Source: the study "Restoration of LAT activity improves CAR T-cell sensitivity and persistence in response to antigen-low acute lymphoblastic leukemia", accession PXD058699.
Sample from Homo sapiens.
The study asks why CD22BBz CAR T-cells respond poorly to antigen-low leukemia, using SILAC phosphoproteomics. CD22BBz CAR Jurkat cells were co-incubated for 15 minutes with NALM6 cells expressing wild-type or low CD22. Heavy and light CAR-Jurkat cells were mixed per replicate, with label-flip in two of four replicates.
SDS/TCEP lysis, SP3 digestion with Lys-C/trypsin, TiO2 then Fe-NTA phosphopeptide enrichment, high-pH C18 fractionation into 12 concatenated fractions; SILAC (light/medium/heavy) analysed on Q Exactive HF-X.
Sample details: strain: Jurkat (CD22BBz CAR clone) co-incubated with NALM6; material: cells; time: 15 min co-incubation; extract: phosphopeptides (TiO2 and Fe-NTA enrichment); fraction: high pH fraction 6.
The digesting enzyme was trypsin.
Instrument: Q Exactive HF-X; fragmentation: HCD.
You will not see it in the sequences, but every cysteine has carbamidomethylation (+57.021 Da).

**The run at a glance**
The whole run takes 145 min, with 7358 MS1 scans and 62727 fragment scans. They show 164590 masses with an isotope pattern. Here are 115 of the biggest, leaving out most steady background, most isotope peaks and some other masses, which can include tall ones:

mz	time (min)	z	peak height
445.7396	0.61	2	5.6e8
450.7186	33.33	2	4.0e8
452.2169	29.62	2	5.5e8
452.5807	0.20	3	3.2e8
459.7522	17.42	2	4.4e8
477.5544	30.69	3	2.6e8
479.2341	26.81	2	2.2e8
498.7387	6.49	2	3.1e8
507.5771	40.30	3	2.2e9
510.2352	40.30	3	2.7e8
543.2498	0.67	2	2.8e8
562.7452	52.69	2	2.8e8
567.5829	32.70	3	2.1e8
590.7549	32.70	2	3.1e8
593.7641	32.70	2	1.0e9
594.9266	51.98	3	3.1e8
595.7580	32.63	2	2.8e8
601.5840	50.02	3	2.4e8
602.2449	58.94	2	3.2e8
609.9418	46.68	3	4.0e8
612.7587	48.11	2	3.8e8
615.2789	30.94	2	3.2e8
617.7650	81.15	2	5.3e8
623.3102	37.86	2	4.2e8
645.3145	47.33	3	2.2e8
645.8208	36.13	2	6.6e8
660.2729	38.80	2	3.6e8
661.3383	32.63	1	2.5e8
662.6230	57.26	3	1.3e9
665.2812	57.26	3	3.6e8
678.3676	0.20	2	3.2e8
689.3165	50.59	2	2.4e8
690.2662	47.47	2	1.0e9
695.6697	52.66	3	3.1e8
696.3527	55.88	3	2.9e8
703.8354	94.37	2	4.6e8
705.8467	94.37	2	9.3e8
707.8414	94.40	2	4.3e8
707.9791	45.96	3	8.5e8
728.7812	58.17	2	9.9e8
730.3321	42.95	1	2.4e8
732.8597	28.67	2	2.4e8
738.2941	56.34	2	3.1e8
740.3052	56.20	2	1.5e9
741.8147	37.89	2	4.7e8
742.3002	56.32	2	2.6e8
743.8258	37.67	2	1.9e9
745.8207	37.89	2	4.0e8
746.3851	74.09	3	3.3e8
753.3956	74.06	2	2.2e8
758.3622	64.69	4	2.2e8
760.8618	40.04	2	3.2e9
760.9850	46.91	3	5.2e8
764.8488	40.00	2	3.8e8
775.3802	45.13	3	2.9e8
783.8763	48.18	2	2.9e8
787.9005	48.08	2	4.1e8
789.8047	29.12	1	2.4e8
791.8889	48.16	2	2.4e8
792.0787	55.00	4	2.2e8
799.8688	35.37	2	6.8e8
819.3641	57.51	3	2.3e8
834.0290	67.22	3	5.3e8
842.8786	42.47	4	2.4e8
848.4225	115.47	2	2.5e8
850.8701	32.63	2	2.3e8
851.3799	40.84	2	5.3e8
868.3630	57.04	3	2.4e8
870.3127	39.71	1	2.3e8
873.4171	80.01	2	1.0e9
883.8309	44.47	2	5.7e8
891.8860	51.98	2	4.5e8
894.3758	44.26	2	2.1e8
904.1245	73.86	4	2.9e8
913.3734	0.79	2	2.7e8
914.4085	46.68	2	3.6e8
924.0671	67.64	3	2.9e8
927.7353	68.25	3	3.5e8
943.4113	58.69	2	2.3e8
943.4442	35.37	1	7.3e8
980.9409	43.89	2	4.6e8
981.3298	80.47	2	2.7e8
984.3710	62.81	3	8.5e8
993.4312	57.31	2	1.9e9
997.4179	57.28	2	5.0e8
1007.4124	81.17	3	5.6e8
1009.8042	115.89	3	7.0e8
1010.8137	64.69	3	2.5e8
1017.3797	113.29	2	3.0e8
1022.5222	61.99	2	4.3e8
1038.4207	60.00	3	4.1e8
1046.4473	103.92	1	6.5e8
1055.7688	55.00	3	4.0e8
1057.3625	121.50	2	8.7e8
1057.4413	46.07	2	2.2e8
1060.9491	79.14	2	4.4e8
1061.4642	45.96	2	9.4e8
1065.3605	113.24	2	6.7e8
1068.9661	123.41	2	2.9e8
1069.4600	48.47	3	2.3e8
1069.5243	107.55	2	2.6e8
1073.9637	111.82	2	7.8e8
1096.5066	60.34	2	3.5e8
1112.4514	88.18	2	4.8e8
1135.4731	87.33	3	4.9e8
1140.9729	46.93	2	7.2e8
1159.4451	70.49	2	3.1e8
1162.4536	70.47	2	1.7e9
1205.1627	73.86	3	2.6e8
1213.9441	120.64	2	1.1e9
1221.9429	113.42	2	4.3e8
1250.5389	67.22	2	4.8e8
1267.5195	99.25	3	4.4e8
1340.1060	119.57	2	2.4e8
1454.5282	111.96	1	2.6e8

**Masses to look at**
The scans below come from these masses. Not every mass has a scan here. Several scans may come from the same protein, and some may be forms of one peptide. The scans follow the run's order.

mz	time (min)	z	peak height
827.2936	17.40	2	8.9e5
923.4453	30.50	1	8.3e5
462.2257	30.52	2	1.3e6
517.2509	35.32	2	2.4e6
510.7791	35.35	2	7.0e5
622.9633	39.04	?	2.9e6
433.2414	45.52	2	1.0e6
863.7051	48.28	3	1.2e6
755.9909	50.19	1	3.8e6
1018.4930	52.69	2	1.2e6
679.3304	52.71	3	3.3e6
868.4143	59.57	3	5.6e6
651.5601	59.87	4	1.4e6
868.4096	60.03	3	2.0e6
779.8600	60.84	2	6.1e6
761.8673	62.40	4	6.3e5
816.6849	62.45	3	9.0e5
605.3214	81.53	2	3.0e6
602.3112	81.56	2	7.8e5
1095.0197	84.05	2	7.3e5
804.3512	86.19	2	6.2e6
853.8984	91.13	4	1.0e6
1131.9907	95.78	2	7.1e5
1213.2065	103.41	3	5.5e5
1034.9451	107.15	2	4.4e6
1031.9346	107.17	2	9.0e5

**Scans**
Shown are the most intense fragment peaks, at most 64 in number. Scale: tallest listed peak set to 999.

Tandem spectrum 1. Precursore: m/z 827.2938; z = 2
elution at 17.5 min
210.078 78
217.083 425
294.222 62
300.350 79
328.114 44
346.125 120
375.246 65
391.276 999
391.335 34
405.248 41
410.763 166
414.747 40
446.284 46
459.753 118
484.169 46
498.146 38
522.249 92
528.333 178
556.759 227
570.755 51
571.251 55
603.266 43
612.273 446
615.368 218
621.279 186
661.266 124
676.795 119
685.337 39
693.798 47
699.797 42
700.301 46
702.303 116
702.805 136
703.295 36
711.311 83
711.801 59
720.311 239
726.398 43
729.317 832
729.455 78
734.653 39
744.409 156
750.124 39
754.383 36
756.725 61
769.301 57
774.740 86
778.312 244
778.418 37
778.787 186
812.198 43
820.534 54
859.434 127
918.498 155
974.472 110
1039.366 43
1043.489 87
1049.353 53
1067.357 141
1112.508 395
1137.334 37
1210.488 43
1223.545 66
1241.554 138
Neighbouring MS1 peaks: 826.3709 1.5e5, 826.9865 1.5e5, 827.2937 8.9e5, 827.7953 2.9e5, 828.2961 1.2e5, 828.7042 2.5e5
Peak assignments: 294.222 = y2 +LR[Label:13C(6)], 391.276 = y3 +P, 528.333 = y4 +H, 615.368 = y5 +S, 744.409 = y6 +E, 859.434 = y7 +D, 974.472 = y8 +D, 217.083 = b2 +SE, 346.125 = b3 +E, 726.398 = y6-H2O, 1043.489 = y9-H3PO4, 522.249 = y9-H3PO4++, 1210.488 = y10-H3PO4, 328.114 = b3-H2O, 812.198 = b7-H3PO4, 778.312 = p-H3PO4++
Assignment: SEES[Phospho]S[Phospho]DDESHPLR[Label:13C(6)] (99%)

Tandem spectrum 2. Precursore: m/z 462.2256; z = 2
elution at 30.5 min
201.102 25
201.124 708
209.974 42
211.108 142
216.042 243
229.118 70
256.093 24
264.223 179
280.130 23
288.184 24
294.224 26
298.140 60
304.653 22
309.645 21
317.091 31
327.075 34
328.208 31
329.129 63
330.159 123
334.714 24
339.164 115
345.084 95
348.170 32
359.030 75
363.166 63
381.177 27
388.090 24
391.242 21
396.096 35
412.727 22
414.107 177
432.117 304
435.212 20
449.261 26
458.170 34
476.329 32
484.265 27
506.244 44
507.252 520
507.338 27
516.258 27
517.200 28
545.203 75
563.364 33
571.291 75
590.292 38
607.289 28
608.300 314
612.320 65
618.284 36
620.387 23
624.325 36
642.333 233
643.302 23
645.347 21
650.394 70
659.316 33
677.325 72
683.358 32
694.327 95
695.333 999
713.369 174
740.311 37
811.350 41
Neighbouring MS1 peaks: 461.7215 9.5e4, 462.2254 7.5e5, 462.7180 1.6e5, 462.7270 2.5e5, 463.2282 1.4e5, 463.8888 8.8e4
Peak assignments: 264.223 = y2 +IK[Label:2H(4)], 507.252 = y3 +Y[Phospho], 608.300 = y4 +T, 304.653 = y4++, 695.333 = y5 +S, 348.170 = y5++, 229.118 = b2 +EV, 590.292 = y4-H2O, 677.325 = y5-H2O, 339.164 = y5-H2O++, 211.108 = b2-H2O, 298.140 = b3-H2O, 201.124 = a2, 317.091 = internal-TY[Phospho]-CO, 327.075 = internal-TY[Phospho]-H2O, 345.084 = internal-TY[Phospho], 414.107 = internal-STY[Phospho]-H2O, 432.117 = internal-STY[Phospho], 458.170 = internal-TY[Phospho]I, 545.203 = internal-STY[Phospho]I, 216.042 = immonium Y(ph)
Assignment: EVSTY[Phospho]IK[Label:2H(4)] (95%)

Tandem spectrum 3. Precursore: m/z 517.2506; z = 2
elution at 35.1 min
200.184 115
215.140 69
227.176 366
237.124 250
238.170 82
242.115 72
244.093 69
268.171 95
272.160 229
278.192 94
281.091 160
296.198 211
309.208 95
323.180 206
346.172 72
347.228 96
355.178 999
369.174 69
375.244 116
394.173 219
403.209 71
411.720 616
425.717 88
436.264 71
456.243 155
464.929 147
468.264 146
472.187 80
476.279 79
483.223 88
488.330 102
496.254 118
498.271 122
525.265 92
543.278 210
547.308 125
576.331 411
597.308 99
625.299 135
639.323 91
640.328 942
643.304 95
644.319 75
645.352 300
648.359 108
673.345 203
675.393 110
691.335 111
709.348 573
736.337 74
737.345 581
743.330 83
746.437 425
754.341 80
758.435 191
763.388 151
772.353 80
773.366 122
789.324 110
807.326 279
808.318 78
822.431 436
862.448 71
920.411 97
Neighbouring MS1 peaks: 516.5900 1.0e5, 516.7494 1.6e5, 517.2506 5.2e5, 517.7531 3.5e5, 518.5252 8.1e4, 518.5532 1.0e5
Peak assignments: 238.170 = y2 +SK[Label:2H(4)], 309.208 = y3 +A, 456.243 = y4 +M[Oxidation], 543.278 = y5 +S, 640.328 = y6 +P, 807.326 = y7 +S[Phospho], 920.411 = y8 +L, 227.176 = b2 +IL, 394.173 = b3 +S[Phospho], 525.265 = y5-H2O, 576.331 = y6-CH4SO, 709.348 = y7-H3PO4, 743.330 = y7-CH4SO, 355.178 = y7-H3PO4++, 822.431 = y8-H3PO4, 411.720 = y8-H3PO4++, 296.198 = b3-H3PO4, 468.264 = p-H3PO4++, 281.091 = internal-LS[Phospho]
Assignment: ILS[Phospho]PSM[Oxidation]ASK[Label:2H(4)] (99%)

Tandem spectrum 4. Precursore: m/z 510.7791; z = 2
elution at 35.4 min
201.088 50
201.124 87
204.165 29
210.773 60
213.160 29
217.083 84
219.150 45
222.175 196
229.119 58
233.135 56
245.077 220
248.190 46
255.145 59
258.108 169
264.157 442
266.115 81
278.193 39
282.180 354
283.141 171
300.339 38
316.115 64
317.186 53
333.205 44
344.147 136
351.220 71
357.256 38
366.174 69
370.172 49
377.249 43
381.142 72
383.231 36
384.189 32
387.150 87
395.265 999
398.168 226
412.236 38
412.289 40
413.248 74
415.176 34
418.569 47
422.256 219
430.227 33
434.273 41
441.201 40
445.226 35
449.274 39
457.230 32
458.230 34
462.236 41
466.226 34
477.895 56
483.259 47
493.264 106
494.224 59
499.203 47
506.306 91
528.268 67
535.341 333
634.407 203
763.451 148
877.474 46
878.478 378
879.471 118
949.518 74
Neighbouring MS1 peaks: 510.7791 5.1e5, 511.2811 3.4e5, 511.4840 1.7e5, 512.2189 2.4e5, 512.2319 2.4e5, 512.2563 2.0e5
Peak assignments: 222.175 = y2 +AK[Label:2H(4)], 351.220 = y3 +E, 422.256 = y4 +A, 535.341 = y5 +L, 634.407 = y6 +V, 763.451 = y7 +E, 878.478 = y8 +D, 949.518 = y9 +A, 258.108 = b3 +AAD, 387.150 = b4 +E, 204.165 = y2-H2O, 333.205 = y3-H2O, 316.115 = internal-ADE, 344.147 = internal-DEV, 457.230 = internal-DEVL
Assignment: AADEVLAEAK[Label:2H(4)] (99%)

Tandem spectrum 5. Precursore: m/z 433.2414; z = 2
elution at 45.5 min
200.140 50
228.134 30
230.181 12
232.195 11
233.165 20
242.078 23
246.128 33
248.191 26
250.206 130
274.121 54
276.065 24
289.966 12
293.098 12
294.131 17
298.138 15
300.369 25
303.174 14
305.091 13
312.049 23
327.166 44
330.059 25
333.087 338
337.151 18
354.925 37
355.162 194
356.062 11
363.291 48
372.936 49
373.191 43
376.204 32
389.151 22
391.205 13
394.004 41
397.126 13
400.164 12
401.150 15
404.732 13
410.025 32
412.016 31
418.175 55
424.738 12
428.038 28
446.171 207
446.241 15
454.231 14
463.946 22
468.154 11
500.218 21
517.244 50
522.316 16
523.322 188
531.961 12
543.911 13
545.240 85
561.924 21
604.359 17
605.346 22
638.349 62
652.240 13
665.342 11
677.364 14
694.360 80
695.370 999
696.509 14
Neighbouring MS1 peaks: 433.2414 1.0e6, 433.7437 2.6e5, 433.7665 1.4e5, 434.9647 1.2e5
Peak assignments: 250.206 = y2 +VK[Label:2H(4)], 363.291 = y3 +L, 523.322 = y4 +C, 638.349 = y5 +D, 695.370 = y6 +G, 404.732 = y7++ +L, 228.134 = b3 +GLG, 232.195 = y2-H2O, 677.364 = y6-H2O, 200.140 = a3, 246.128 = internal-CL-CO, 274.121 = internal-CL, 276.065 = internal-DC, 333.087 = internal-GDC, 373.191 = internal-CLV, 389.151 = internal-DCL, 446.171 = internal-LGDC
Assignment: GLGDCLVK[Label:2H(4)] (99%)

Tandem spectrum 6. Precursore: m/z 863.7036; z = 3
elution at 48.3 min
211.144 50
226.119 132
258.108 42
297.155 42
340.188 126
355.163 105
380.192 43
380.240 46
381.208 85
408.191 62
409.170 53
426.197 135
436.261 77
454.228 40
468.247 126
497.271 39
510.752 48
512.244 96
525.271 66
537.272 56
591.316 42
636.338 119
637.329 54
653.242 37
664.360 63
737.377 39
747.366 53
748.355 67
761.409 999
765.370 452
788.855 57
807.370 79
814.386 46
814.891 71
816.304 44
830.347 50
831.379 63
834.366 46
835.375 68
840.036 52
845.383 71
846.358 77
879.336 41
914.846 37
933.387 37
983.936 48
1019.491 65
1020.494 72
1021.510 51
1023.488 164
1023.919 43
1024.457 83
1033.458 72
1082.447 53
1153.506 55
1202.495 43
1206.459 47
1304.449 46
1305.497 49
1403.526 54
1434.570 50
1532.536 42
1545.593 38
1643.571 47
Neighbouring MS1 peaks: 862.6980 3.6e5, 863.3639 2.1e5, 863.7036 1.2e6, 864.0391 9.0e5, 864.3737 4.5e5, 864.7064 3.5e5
Peak assignments: 436.261 = y4, 664.360 = y6 +PM, 761.409 = y7 +P, 381.208 = y7++, 788.855 = y15++, 846.358 = y16++ +D, 1082.447 = y20++, 297.155 = b3 +APQ, 426.197 = b4 +E, 525.271 = b5 +V, 914.846 = b17++, 983.936 = y19-H3PO4++, 1023.919 = y19-H2O++, 1033.458 = y20-H3PO4++, 1202.495 = y22-NH3++, 408.191 = b4-H2O, 409.170 = b4-NH3, 497.271 = a5, 258.108 = internal-AGE, 355.163 = internal-PQE, 454.228 = internal-PQEV
Assignment: APQEVEEDDGR[Label:13C(6)]S[Phospho]GAGEDPPMPASR[Label:13C(6)] (90%)

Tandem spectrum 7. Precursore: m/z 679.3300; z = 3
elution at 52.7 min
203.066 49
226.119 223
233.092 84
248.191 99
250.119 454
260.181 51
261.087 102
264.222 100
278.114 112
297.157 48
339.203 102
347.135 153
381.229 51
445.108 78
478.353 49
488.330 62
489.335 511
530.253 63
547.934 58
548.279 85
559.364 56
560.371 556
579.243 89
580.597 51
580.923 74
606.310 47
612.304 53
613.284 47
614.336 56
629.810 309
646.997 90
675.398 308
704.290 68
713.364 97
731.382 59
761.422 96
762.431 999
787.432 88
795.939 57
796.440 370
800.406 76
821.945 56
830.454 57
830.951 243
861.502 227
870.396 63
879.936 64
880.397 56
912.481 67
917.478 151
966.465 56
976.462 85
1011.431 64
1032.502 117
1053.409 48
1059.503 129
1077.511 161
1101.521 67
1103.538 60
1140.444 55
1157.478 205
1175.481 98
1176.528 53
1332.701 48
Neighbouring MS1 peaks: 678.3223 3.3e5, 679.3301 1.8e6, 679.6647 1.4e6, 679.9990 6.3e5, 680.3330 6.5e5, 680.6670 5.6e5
Peak assignments: 264.222 = y2 +LK[Label:2H(4)], 489.335 = y4 +PQ, 560.371 = y5 +A, 675.398 = y6 +D, 762.431 = y7 +S, 861.502 = y8 +V, 1332.701 = y13, 796.440 = y15++ +PR[Label:13C(6)], 879.936 = y16++ +S[Phospho], 278.114 = b2 +NY, 445.108 = b3 +S[Phospho], 704.290 = b5 +PR[Label:13C(6)], 1175.481 = b10, 787.432 = y15-H2O++, 830.951 = y16-H3PO4++, 912.481 = y17-H3PO4++, 261.087 = b2-NH3, 347.135 = b3-H3PO4, 606.310 = b5-H3PO4, 976.462 = b9-H3PO4, 1077.511 = b10-H3PO4, 1157.478 = b10-H2O, 579.243 = b10-H2O++, 250.119 = a2, 203.066 = internal-SD, 226.119 = internal-PQ, 260.181 = internal-PR[Label:13C(6)], 297.157 = internal-APQ, 339.203 = internal-PQL
Assignment: NYS[Phospho]PR[Label:13C(6)]PESGTVSDAPQLK[Label:2H(4)] (99%)

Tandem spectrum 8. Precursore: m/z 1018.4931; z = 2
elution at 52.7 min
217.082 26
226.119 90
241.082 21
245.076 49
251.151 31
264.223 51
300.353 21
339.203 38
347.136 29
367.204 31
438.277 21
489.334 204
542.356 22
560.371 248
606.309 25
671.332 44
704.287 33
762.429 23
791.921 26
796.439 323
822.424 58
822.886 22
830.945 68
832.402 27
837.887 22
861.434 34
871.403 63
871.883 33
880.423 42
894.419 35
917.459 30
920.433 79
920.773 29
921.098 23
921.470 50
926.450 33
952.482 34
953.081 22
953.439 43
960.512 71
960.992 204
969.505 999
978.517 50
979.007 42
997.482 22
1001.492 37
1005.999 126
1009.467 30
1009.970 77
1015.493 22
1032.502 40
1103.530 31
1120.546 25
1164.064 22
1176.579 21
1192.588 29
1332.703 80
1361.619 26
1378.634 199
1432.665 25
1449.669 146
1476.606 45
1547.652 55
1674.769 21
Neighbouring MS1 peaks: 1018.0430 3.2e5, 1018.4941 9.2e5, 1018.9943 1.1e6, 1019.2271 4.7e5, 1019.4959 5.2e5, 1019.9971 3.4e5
The same neutral mass as scan 7, in a different charge state and at about the same time. Recurring here: scan 7's b5, y2, y4, y5, y7, y13 and y15++.
Peak assignments: 264.223 = y2 +LK[Label:2H(4)], 489.334 = y4 +PQ, 560.371 = y5 +A, 762.429 = y7 +SD, 1332.703 = y13, 796.439 = y15++ +PR[Label:13C(6)], 704.287 = b5, 1476.606 = b13, 1547.652 = b14 +A, 830.945 = y16-H3PO4++, 347.136 = b3-H3PO4, 606.309 = b5-H3PO4, 832.402 = b7-H3PO4, 1176.579 = b11-H3PO4, 1378.634 = b13-H3PO4, 1449.669 = b14-H3PO4, 969.505 = p-H3PO4++, 1009.970 = p-NH3++, 217.082 = internal-ES, 226.119 = internal-PQ, 339.203 = internal-PQL
Assignment: NYS[Phospho]PR[Label:13C(6)]PESGTVSDAPQLK[Label:2H(4)] (70%)

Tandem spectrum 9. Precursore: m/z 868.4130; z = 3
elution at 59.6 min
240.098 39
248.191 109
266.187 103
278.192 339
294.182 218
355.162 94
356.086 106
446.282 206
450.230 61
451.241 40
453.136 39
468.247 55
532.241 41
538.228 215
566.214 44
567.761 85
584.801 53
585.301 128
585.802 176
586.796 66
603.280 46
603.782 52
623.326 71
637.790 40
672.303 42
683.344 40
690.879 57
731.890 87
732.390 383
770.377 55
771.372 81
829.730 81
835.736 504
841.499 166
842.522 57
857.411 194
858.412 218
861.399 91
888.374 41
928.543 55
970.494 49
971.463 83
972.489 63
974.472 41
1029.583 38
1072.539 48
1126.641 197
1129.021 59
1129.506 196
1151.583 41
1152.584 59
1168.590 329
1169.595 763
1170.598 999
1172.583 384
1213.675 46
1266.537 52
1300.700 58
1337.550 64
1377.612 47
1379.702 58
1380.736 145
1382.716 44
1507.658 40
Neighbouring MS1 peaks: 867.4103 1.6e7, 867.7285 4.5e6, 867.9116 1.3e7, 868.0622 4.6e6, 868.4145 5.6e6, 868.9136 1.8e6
Peak assignments: 446.282 = y4, 841.499 = y8, 928.543 = y9 +S, 1029.583 = y10 +T, 1126.641 = y11 +P, 1213.675 = y12 +S, 1300.700 = y13 +S, 532.241 = b10-H3PO4++, 567.761 = b11-H3PO4++, 603.280 = b12-H3PO4++, 835.736 = p-H3PO4+++, 603.782 = b12-H3PO4++ M+1
Assignment: ASPGHS[Phospho]PHYFAASSPTSPNALPPAR[Label:13C(6)] (65%); alternatively AS[Phospho]PGHSPHYFAASSPTSPNALPPAR[Label:13C(6)] (25%)

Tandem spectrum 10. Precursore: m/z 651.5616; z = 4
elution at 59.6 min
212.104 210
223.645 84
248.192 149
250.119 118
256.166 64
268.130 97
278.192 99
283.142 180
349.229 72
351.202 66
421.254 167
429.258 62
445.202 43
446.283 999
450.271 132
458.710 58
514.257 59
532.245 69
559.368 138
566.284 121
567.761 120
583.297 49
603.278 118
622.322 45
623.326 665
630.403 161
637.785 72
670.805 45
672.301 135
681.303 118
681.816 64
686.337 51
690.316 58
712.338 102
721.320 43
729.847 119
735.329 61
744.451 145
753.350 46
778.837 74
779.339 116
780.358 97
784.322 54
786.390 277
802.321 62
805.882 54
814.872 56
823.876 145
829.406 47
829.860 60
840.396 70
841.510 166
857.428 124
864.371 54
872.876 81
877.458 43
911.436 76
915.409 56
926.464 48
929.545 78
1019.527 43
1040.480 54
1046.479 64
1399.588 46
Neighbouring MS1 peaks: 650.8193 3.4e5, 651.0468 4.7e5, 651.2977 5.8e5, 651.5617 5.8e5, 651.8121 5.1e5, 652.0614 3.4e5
Peak assignments: 349.229 = y3 +PAR[Label:13C(6)], 446.283 = y4 +P, 223.645 = y4++, 559.368 = y5 +L, 630.403 = y6 +A, 744.451 = y7 +N, 841.510 = y8 +P, 421.254 = y8++, 429.258 = y4-NH3, 753.350 = b8-H3PO4, 458.710 = b9-H3PO4++, 532.245 = b10-H3PO4++, 567.761 = b11-H3PO4++, 603.278 = b12-H3PO4++, 690.316 = b14-H3PO4++, 283.142 = internal-PNA
Assignment: ASPGHS[Phospho]PHYFAASSPTSPNALPPAR[Label:13C(6)] (50%); alternatively AS[Phospho]PGHSPHYFAASSPTSPNALPPAR[Label:13C(6)] (50%)

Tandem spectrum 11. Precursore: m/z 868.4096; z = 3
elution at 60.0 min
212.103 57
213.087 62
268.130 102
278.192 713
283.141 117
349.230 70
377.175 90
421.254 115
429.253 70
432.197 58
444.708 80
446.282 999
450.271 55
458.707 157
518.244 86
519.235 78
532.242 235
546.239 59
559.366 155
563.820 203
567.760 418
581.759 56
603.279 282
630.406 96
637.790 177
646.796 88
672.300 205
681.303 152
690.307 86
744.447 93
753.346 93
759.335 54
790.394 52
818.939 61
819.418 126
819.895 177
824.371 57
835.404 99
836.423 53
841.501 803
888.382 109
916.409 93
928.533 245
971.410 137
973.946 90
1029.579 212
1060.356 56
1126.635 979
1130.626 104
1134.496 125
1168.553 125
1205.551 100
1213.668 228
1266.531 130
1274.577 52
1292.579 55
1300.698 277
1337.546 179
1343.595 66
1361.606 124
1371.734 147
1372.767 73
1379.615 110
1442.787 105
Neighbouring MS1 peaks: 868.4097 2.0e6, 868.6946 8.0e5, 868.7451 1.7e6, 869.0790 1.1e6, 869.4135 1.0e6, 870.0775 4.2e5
Peak assignments: 349.230 = y3 +PAR[Label:13C(6)], 446.282 = y4 +P, 559.366 = y5 +L, 630.406 = y6 +A, 744.447 = y7 +N, 841.501 = y8 +P, 421.254 = y8++, 928.533 = y9 +S, 1029.579 = y10 +T, 1126.635 = y11 +P, 563.820 = y11++, 1213.668 = y12 +S, 1300.698 = y13 +S, 1371.734 = y14 +A, 429.253 = y4-NH3, 432.197 = b5-H3PO4, 519.235 = b6-H3PO4, 753.346 = b8-H3PO4, 377.175 = b8-H3PO4++, 916.409 = b9-H3PO4, 458.707 = b9-H3PO4++, 532.242 = b10-H3PO4++, 567.760 = b11-H3PO4++, 1205.551 = b12-H3PO4, 603.279 = b12-H3PO4++, 1292.579 = b13-H3PO4, 646.796 = b13-H3PO4++, 1379.615 = b14-H3PO4, 690.307 = b14-H3PO4++, 973.946 = b20-H3PO4++, 212.103 = internal-PN, 283.141 = internal-PNA
Assignment: AS[Phospho]PGHSPHYFAASSPTSPNALPPAR[Label:13C(6)] (60%); alternatively ASPGHS[Phospho]PHYFAASSPTSPNALPPAR[Label:13C(6)] (40%)

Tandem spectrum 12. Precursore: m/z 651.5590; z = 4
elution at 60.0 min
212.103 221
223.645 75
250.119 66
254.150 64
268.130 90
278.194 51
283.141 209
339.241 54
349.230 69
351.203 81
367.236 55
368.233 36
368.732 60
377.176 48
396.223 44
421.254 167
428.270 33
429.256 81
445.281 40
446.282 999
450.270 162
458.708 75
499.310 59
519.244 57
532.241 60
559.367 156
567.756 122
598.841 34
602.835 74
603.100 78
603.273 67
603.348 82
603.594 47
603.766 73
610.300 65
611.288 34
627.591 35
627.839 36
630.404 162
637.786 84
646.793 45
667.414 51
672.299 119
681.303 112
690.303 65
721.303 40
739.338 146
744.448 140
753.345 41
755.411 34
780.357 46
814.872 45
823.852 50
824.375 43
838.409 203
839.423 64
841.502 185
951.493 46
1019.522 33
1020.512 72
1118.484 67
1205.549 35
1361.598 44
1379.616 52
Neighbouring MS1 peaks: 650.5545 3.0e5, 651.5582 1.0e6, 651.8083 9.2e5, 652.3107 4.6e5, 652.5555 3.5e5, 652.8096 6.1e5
Peak assignments: 349.230 = y3 +PAR[Label:13C(6)], 446.282 = y4 +P, 223.645 = y4++, 559.367 = y5 +L, 630.404 = y6 +A, 744.448 = y7 +N, 841.502 = y8 +P, 421.254 = y8++, 428.270 = y4-H2O, 429.256 = y4-NH3, 753.345 = b8-H3PO4, 377.176 = b8-H3PO4++, 458.708 = b9-H3PO4++, 532.241 = b10-H3PO4++, 567.756 = b11-H3PO4++, 1205.549 = b12-H3PO4, 646.793 = b13-H3PO4++, 1379.616 = b14-H3PO4, 212.103 = internal-PN, 283.141 = internal-PNA, 396.223 = internal-PNAL
Assignment: ASPGHS[Phospho]PHYFAASSPTSPNALPPAR[Label:13C(6)] (55%); alternatively AS[Phospho]PGHSPHYFAASSPTSPNALPPAR[Label:13C(6)] (45%)

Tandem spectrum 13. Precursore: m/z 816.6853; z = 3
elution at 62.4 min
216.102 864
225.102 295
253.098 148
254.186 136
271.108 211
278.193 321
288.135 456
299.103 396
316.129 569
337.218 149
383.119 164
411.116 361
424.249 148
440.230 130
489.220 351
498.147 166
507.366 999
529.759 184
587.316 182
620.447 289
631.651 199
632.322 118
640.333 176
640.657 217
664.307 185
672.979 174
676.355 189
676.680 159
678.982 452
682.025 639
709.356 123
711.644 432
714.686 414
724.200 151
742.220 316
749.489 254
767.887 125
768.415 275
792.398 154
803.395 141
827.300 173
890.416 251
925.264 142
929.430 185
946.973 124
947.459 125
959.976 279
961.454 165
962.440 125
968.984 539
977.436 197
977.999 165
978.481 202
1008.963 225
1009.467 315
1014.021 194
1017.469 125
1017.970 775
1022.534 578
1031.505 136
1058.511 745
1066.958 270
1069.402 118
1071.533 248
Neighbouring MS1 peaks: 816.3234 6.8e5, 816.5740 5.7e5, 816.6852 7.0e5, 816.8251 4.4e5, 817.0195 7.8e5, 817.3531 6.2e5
Peak assignments: 337.218 = y2 +WK[Label:2H(4)], 424.249 = y3 +S, 587.316 = y4 +Y, 803.395 = y6 +SE, 890.416 = y7 +S, 961.454 = y8 +A, 1058.511 = y9 +P, 529.759 = y9++, 1066.958 = y18++, 711.644 = y18+++, 316.129 = b2 +WE, 1017.970 = y18-H3PO4++, 288.135 = a2
Assignment: WEPGSVR[Label:13C(6)]HS[Phospho]TS[Phospho]PASSEYSWK[Label:2H(4)] (35%); alternatively WEPGS[Phospho]VR[Label:13C(6)]HSTS[Phospho]PASSEYSWK[Label:2H(4)] (20%); alternatively WEPGSVR[Label:13C(6)]HST[Phospho]S[Phospho]PASSEYSWK[Label:2H(4)] (15%); alternatively WEPGS[Phospho]VR[Label:13C(6)]HS[Phospho]TSPASSEYSWK[Label:2H(4)] (5%)

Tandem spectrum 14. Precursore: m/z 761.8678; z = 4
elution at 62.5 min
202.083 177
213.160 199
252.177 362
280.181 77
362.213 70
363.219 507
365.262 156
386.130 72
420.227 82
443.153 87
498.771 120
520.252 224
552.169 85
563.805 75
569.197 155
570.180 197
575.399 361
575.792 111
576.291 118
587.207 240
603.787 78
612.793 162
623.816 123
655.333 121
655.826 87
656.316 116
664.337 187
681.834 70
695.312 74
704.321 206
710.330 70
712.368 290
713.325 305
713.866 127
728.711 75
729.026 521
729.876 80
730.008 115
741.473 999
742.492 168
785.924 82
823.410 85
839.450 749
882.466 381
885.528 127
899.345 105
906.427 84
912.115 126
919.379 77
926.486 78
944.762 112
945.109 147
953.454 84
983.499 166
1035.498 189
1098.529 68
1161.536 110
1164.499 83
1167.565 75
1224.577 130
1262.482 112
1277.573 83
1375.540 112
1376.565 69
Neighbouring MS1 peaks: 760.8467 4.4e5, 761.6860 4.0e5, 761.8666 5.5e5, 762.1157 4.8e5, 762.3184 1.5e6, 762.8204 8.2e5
Peak assignments: 363.219 = y3 +PDK[Label:2H(4)], 882.466 = y8, 785.924 = y14++, 906.427 = y24+++, 944.762 = y25+++ +D, 213.160 = b2 +LV, 1167.565 = b22-H3PO4++
Assignment: LVDTDVAR[Label:13C(6)]NSS[Phospho]DDIPNNHIPGDHIPDK[Label:2H(4)] (25%); alternatively LVDTDVAR[Label:13C(6)]NS[Phospho]SDDIPNNHIPGDHIPDK[Label:2H(4)] (25%); alternatively LVDT[Phospho]DVAR[Label:13C(6)]NSSDDIPNNHIPGDHIPDK[Label:2H(4)] (15%)

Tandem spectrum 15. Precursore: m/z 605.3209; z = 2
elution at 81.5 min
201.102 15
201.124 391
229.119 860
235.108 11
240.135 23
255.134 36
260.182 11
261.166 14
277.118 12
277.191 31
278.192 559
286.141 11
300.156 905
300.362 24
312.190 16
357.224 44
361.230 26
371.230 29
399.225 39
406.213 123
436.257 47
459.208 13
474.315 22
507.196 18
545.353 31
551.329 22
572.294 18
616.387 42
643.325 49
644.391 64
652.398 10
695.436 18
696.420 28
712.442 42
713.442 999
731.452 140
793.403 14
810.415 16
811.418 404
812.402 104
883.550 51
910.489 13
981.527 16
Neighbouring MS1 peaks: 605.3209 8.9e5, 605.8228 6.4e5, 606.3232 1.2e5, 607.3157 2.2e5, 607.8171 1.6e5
Peak assignments: 278.192 = y2 +PR[Label:13C(6)], 459.208 = y3 +T[Phospho], 572.294 = y4 +L, 643.325 = y5 +A, 811.418 = y7 +PA, 406.213 = y7++, 910.489 = y8 +V, 981.527 = y9 +A, 229.119 = b2 +DL, 300.156 = b3 +A, 399.225 = b4 +V, 260.182 = y2-H2O, 261.166 = y2-NH3, 361.230 = y3-H3PO4, 474.315 = y4-H3PO4, 545.353 = y5-H3PO4, 616.387 = y6-H3PO4, 713.442 = y7-H3PO4, 793.403 = y7-H2O, 357.224 = y7-H3PO4++, 883.550 = y9-H3PO4, 201.124 = a2, 371.230 = a4, 240.135 = internal-PAA
Assignment: DLAVPAALT[Phospho]PR[Label:13C(6)] (99%)

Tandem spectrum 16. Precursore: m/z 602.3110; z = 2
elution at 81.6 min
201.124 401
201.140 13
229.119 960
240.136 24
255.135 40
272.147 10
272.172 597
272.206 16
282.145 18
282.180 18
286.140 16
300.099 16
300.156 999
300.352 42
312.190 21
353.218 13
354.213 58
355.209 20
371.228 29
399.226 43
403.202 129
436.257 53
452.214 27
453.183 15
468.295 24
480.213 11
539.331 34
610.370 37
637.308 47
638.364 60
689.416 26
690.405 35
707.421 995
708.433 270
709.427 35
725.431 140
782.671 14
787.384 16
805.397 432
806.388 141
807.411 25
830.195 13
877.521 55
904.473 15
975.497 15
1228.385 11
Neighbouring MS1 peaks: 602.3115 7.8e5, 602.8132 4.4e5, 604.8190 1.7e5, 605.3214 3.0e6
Relative to scan 15, this peptide measures about 6.02 Da lighter. The peaks in common include that scan's b2, b3 and b4. Shifted by that mass, divided by the ion's charge: scan 15's y2 to 272.172, y3 to 453.183, y5 to 637.308, y7 to 805.397, y7++ to 403.202.
Peak assignments: 272.172 = y2 +PR, 453.183 = y3 +T[Phospho], 637.308 = y5 +AL, 805.397 = y7 +PA, 403.202 = y7++, 904.473 = y8 +V, 975.497 = y9 +A, 229.119 = b2 +DL, 300.156 = b3 +A, 399.226 = b4 +V, 355.209 = y3-H3PO4, 468.295 = y4-H3PO4, 539.331 = y5-H3PO4, 610.370 = y6-H3PO4, 707.421 = y7-H3PO4, 787.384 = y7-H2O, 354.213 = y7-H3PO4++, 877.521 = y9-H3PO4, 282.145 = b3-H2O, 201.124 = a2, 371.228 = a4, 240.136 = internal-PAA, 353.218 = internal-PAAL
Assignment: DLAVPAALT[Phospho]PR (99%)

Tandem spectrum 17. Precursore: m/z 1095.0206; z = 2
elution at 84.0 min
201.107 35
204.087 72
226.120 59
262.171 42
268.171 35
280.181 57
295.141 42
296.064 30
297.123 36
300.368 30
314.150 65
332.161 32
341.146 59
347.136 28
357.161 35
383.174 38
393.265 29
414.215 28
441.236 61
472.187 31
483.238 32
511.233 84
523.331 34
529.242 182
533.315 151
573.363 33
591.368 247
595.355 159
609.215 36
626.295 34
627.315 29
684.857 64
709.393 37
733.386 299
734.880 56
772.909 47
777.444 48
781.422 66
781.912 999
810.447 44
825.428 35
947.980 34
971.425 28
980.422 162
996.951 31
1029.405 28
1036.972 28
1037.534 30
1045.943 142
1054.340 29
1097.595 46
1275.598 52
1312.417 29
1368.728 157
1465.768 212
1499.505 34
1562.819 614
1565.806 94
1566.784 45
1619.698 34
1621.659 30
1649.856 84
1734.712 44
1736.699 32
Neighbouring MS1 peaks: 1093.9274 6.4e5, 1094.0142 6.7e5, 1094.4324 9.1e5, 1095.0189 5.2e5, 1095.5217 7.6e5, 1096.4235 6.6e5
Peak assignments: 268.171 = y2 +SR[Label:13C(6)], 523.331 = y5 +AAI, 709.393 = y7 +GE, 810.447 = y8 +T, 1097.595 = y11 +SSL, 1368.728 = y14 +PSS, 684.857 = y14++, 1465.768 = y15 +P, 733.386 = y15++, 1562.819 = y16 +P, 781.912 = y16++, 1649.856 = y17 +S, 825.428 = y17++, 296.064 = b3 +AGS[Phospho], 772.909 = y16-H2O++, 295.141 = b4-H3PO4, 529.242 = b6-H3PO4, 609.215 = b6-H2O, 626.295 = b7-H3PO4, 314.150 = internal-PFS-H2O, 332.161 = internal-PFS
Assignment: AGS[Phospho]PFSPPPSSSSLTGEAAISR[Label:13C(6)] (99%)

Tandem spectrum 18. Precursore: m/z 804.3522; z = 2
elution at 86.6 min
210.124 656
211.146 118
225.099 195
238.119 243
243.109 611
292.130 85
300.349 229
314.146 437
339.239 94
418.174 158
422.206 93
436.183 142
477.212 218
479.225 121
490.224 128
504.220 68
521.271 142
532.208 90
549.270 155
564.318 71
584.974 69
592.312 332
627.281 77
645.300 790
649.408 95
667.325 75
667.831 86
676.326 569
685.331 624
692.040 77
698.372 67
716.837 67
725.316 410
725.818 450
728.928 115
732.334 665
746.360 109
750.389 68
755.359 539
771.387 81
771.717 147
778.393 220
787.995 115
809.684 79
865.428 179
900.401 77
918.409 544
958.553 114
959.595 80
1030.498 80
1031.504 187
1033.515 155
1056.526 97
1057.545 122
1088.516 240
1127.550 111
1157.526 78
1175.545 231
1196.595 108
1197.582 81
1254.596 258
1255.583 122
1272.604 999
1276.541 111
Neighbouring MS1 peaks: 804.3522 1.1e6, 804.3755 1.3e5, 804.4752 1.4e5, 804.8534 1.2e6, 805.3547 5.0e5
Peak assignments: 243.109 = y2 +SH, 314.146 = y3 +A, 477.212 = y4 +Y, 645.300 = y6 +PA, 732.334 = y7 +S, 918.409 = y8 +W, 1031.504 = y9 +L, 1088.516 = y10 +G, 1175.545 = y11 +S, 1272.604 = y12 +P, 685.331 = y13++ +P, 225.099 = y2-H2O, 900.401 = y8-H2O, 1254.596 = y12-H2O, 676.326 = y13-H2O++, 238.119 = b3-H3PO4, 422.206 = b5-H3PO4, 479.225 = b6-H3PO4, 592.312 = b7-H3PO4, 778.393 = b8-H3PO4, 865.428 = b9-H3PO4, 1033.515 = b11-H3PO4, 1276.541 = b12-H2O, 755.359 = p-H3PO4++
Assignment: AS[Phospho]PPSGLWSPAYASH (98%)

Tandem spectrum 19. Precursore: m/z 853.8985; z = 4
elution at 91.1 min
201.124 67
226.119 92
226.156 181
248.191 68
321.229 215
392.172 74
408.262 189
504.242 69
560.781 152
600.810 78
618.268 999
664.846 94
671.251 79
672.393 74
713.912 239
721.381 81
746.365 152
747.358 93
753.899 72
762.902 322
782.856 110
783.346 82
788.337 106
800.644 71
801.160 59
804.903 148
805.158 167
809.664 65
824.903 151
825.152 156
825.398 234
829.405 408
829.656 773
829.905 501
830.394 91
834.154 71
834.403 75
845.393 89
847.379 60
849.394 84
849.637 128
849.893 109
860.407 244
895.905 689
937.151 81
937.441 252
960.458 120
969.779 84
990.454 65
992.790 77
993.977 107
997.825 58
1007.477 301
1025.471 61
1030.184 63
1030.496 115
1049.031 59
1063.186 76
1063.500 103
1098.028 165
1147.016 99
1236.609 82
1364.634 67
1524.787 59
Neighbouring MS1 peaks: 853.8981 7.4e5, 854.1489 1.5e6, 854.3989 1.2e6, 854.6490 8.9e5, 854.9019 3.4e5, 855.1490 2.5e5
Peak assignments: 392.172 = y3 +CGR, 618.268 = y5 +PE, 746.365 = y6 +K, 860.407 = y7 +N, 1007.477 = y8 +F, 504.242 = y8++, 560.781 = y9++ +I, 1364.634 = y11 +ED, 782.856 = y13++ +AE, 847.379 = y14++ +E, 895.905 = y15++ +P, 937.441 = y23+++, 969.779 = y24+++ +P, 226.156 = b2 +KP, 600.810 = b10++, 664.846 = b11++ +Q, 721.381 = b12++ +L, 960.458 = b16++, 1147.016 = b19++ +EED, 990.454 = y8-NH3, 993.977 = y17-H3PO4++, 321.229 = b3-H2O, 408.262 = b4-H3PO4, 672.393 = b12-H3PO4++, 1524.787 = b13-H3PO4, 762.902 = b13-H3PO4++, 1098.028 = b19-H3PO4++, 829.405 = p-H3PO4++++, 849.394 = p-H2O++++, 849.637 = p-NH3++++, 671.251 = internal-PEAEED, 829.656 = p-H3PO4++++ M+1, 829.905 = p-H3PO4++++ M+2, 849.893 = p-NH3++++ M+1
Assignment: KPLS[Phospho]PVRDNIQLT[Phospho]PEAEEDIFNKPECGR (99%)

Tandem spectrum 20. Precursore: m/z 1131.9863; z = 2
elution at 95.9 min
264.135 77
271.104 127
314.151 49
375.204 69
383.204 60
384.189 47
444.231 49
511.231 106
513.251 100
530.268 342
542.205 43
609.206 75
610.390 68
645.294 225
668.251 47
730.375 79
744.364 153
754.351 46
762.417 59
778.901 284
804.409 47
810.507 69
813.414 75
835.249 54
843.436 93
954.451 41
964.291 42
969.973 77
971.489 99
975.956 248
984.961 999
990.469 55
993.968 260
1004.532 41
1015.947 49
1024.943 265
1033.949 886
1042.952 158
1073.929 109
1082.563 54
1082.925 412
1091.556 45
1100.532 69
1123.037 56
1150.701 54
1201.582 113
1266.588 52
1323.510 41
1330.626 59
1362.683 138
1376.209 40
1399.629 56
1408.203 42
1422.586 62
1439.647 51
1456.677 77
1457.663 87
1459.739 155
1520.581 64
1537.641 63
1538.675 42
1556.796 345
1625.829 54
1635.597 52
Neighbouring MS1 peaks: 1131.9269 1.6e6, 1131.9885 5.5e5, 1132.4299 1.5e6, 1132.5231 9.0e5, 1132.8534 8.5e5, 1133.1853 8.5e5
Peak assignments: 804.409 = y8, 1004.532 = y10 +SL, 1091.556 = y11 +S, 1362.683 = y14 +PSS, 1459.739 = y15 +P, 730.375 = y15++, 1556.796 = y16 +P, 778.901 = y16++, 1625.829 = y17-H3PO4, 813.414 = y17-H3PO4++, 975.956 = y19-NH3++, 609.206 = b6-H3PO4
Assignment: AGS[Phospho]PFS[Phospho]PPPSSSSLTGEAAISR (90%)

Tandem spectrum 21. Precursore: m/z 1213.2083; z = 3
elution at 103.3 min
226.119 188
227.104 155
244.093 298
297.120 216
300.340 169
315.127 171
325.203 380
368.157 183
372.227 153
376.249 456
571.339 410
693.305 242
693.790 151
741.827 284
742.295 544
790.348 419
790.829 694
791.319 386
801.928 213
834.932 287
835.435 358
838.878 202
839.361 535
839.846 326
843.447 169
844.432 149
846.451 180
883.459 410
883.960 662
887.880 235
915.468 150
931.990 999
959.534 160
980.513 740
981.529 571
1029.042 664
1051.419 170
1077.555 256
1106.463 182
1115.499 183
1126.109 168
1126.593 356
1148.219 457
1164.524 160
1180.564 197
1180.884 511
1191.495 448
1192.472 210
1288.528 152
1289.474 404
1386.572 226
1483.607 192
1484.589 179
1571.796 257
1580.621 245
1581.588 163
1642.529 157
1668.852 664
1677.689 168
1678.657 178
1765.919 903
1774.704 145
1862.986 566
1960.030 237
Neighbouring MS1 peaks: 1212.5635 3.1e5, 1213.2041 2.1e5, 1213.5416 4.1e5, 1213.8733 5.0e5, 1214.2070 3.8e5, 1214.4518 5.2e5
Peak assignments: no assignments
Assignment: no peptide assigned

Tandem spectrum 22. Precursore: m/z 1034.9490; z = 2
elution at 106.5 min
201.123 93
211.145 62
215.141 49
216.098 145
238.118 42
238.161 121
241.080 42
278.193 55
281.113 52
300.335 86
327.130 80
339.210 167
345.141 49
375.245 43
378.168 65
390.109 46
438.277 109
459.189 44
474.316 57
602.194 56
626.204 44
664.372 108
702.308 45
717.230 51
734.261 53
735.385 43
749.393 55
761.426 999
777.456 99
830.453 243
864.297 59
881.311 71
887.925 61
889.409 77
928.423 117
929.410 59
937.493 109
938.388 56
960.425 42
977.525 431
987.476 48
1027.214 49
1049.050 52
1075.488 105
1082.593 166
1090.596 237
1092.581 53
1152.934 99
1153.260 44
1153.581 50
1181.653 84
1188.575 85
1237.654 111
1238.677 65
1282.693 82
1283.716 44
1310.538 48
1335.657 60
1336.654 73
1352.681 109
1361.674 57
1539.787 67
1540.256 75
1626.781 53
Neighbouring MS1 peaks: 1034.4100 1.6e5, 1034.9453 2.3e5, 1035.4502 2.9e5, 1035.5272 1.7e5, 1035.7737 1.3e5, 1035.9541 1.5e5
Peak assignments: 238.161 = y2 +GR[Label:13C(6)], 339.210 = y3 +T, 438.277 = y4 +V, 664.372 = y6 +PE, 761.426 = y7 +P, 928.423 = y8 +S[Phospho], 1075.488 = y9 +F, 1188.575 = y10 +L, 1335.657 = y11 +F, 216.098 = b2 +NT, 345.141 = b3 +E, 459.189 = b4 +N, 881.311 = b7 +CDF, 830.453 = y8-H3PO4, 977.525 = y9-H3PO4, 1090.596 = y10-H3PO4, 1626.781 = y14-H3PO4, 327.130 = b3-H2O, 602.194 = b5-NH3, 201.123 = internal-VT, 390.109 = internal-NCD, 1336.654 = y11 M+1
Assignment: NTENCDFLFS[Phospho]PPEVTGR[Label:13C(6)] (99%)

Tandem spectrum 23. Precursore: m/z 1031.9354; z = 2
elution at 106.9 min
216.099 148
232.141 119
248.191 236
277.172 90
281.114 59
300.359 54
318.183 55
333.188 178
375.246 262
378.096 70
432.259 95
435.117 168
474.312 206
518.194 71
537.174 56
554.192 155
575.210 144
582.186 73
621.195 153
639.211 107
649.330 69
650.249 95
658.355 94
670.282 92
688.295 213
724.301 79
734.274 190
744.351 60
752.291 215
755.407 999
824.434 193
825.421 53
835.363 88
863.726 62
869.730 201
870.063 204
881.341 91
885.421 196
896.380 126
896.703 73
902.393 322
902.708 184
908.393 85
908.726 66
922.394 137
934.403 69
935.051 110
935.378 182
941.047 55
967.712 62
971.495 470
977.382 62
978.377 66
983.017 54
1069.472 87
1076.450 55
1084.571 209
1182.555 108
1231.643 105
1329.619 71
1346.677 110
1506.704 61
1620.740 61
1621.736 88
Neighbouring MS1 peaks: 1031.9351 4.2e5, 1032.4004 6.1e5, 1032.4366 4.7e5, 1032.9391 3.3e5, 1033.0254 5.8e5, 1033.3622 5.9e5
Compared with scan 22, the neutral mass is about 6.03 Da lighter. The peaks in common include scan 22's b2. Moved by the same mass: scan 22's y3 to 333.188, y4 to 432.259, y6 to 658.355, y7 to 755.407, y8 to 922.394.
Peak assignments: 232.141 = y2 +GR, 333.188 = y3 +T, 432.259 = y4 +V, 658.355 = y6 +PE, 755.407 = y7 +P, 922.394 = y8 +S[Phospho], 1069.472 = y9 +F, 1182.555 = y10 +L, 1329.619 = y11 +F, 216.099 = b2 +NT, 824.434 = y8-H3PO4, 971.495 = y9-H3PO4, 1084.571 = y10-H3PO4, 1231.643 = y11-H3PO4, 1346.677 = y12-H3PO4, 1506.704 = y13-H3PO4, 1620.740 = y14-H3PO4, 977.382 = b8-NH3, 537.174 = internal-NCDF, 978.377 = b8-NH3 M+1, 1621.736 = y14-H3PO4 M+1
Assignment: NTENCDFLFS[Phospho]PPEVTGR (99%)

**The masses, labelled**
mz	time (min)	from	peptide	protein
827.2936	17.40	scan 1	SEES[Phospho]S[Phospho]DDESHPLR[Label:13C(6)]	EXO1
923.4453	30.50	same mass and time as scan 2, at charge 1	EVSTY[Phospho]IK[Label:2H(4)]	EEF1A1 (or a close relative)
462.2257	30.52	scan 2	EVSTY[Phospho]IK[Label:2H(4)]	EEF1A1 (or a close relative)
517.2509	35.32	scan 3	ILS[Phospho]PSM[Oxidation]ASK[Label:2H(4)]	TACC3
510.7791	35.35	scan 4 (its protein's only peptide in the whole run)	AADEVLAEAK[Label:2H(4)]	CDC73 (rests on one peptide)
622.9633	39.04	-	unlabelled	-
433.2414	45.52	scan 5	GLGDCLVK[Label:2H(4)]	SLC25A5 (or a close relative)
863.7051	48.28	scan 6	APQEVEEDDGR[Label:13C(6)]S[Phospho]GAGEDPPMPASR[Label:13C(6)]	TACC3
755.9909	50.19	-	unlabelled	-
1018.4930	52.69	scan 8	NYS[Phospho]PR[Label:13C(6)]PESGTVSDAPQLK[Label:2H(4)] (uncertain)	EXO1, if the peptide is right
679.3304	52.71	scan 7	NYS[Phospho]PR[Label:13C(6)]PESGTVSDAPQLK[Label:2H(4)]	EXO1
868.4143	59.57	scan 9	ASPGHS[Phospho]PHYFAASSPTSPNALPPAR[Label:13C(6)] (site uncertain)	NUP210
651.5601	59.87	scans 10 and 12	ASPGHS[Phospho]PHYFAASSPTSPNALPPAR[Label:13C(6)] (site uncertain)	NUP210
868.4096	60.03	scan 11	AS[Phospho]PGHSPHYFAASSPTSPNALPPAR[Label:13C(6)] (site uncertain)	NUP210
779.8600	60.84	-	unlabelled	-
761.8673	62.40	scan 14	LVDTDVAR[Label:13C(6)]NSS[Phospho]DDIPNNHIPGDHIPDK[Label:2H(4)] (only a guess)	EXO1, if the peptide is right
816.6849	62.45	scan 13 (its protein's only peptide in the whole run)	WEPGSVR[Label:13C(6)]HS[Phospho]TS[Phospho]PASSEYSWK[Label:2H(4)] (only a guess)	TTC14, if the peptide is right (rests on one peptide)
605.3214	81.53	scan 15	DLAVPAALT[Phospho]PR[Label:13C(6)]	NUP210
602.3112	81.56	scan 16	DLAVPAALT[Phospho]PR	NUP210
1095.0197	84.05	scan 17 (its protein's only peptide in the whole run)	AGS[Phospho]PFSPPPSSSSLTGEAAISR[Label:13C(6)]	PDLIM2 (rests on one peptide)
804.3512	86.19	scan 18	AS[Phospho]PPSGLWSPAYASH	NUP210
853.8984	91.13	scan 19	KPLS[Phospho]PVRDNIQLT[Phospho]PEAEEDIFNKPECGR	EXO1
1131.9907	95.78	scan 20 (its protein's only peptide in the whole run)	AGS[Phospho]PFS[Phospho]PPPSSSSLTGEAAISR	PDLIM2 (rests on one peptide)
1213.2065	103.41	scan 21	unlabelled	-
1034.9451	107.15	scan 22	NTENCDFLFS[Phospho]PPEVTGR[Label:13C(6)]	TACC3
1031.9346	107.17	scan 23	NTENCDFLFS[Phospho]PPEVTGR	TACC3

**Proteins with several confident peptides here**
- Scans 1, 7 and 19: 3 peptides of Exonuclease 1 (EXO1, Q9UQ84). These scans cover residues 374-391, 656-668 and 812-839 of its 846 residues. Scans 8 and 14 may belong here too.
- Scans 3, 6, 22 and 23: 3 peptides of Transforming acidic coiled-coil-containing protein 3 (TACC3, Q9Y6A5). These scans cover residues 16-32, 69-77 and 377-400 of its 838 residues.
- Scans 9, 10, 11, 12, 15, 16 and 18: 3 peptides of Nuclear pore membrane glycoprotein 210 (NUP210, Q8TEM1). These scans cover residues 1836-1871 and 1873-1887 of its 1887 residues.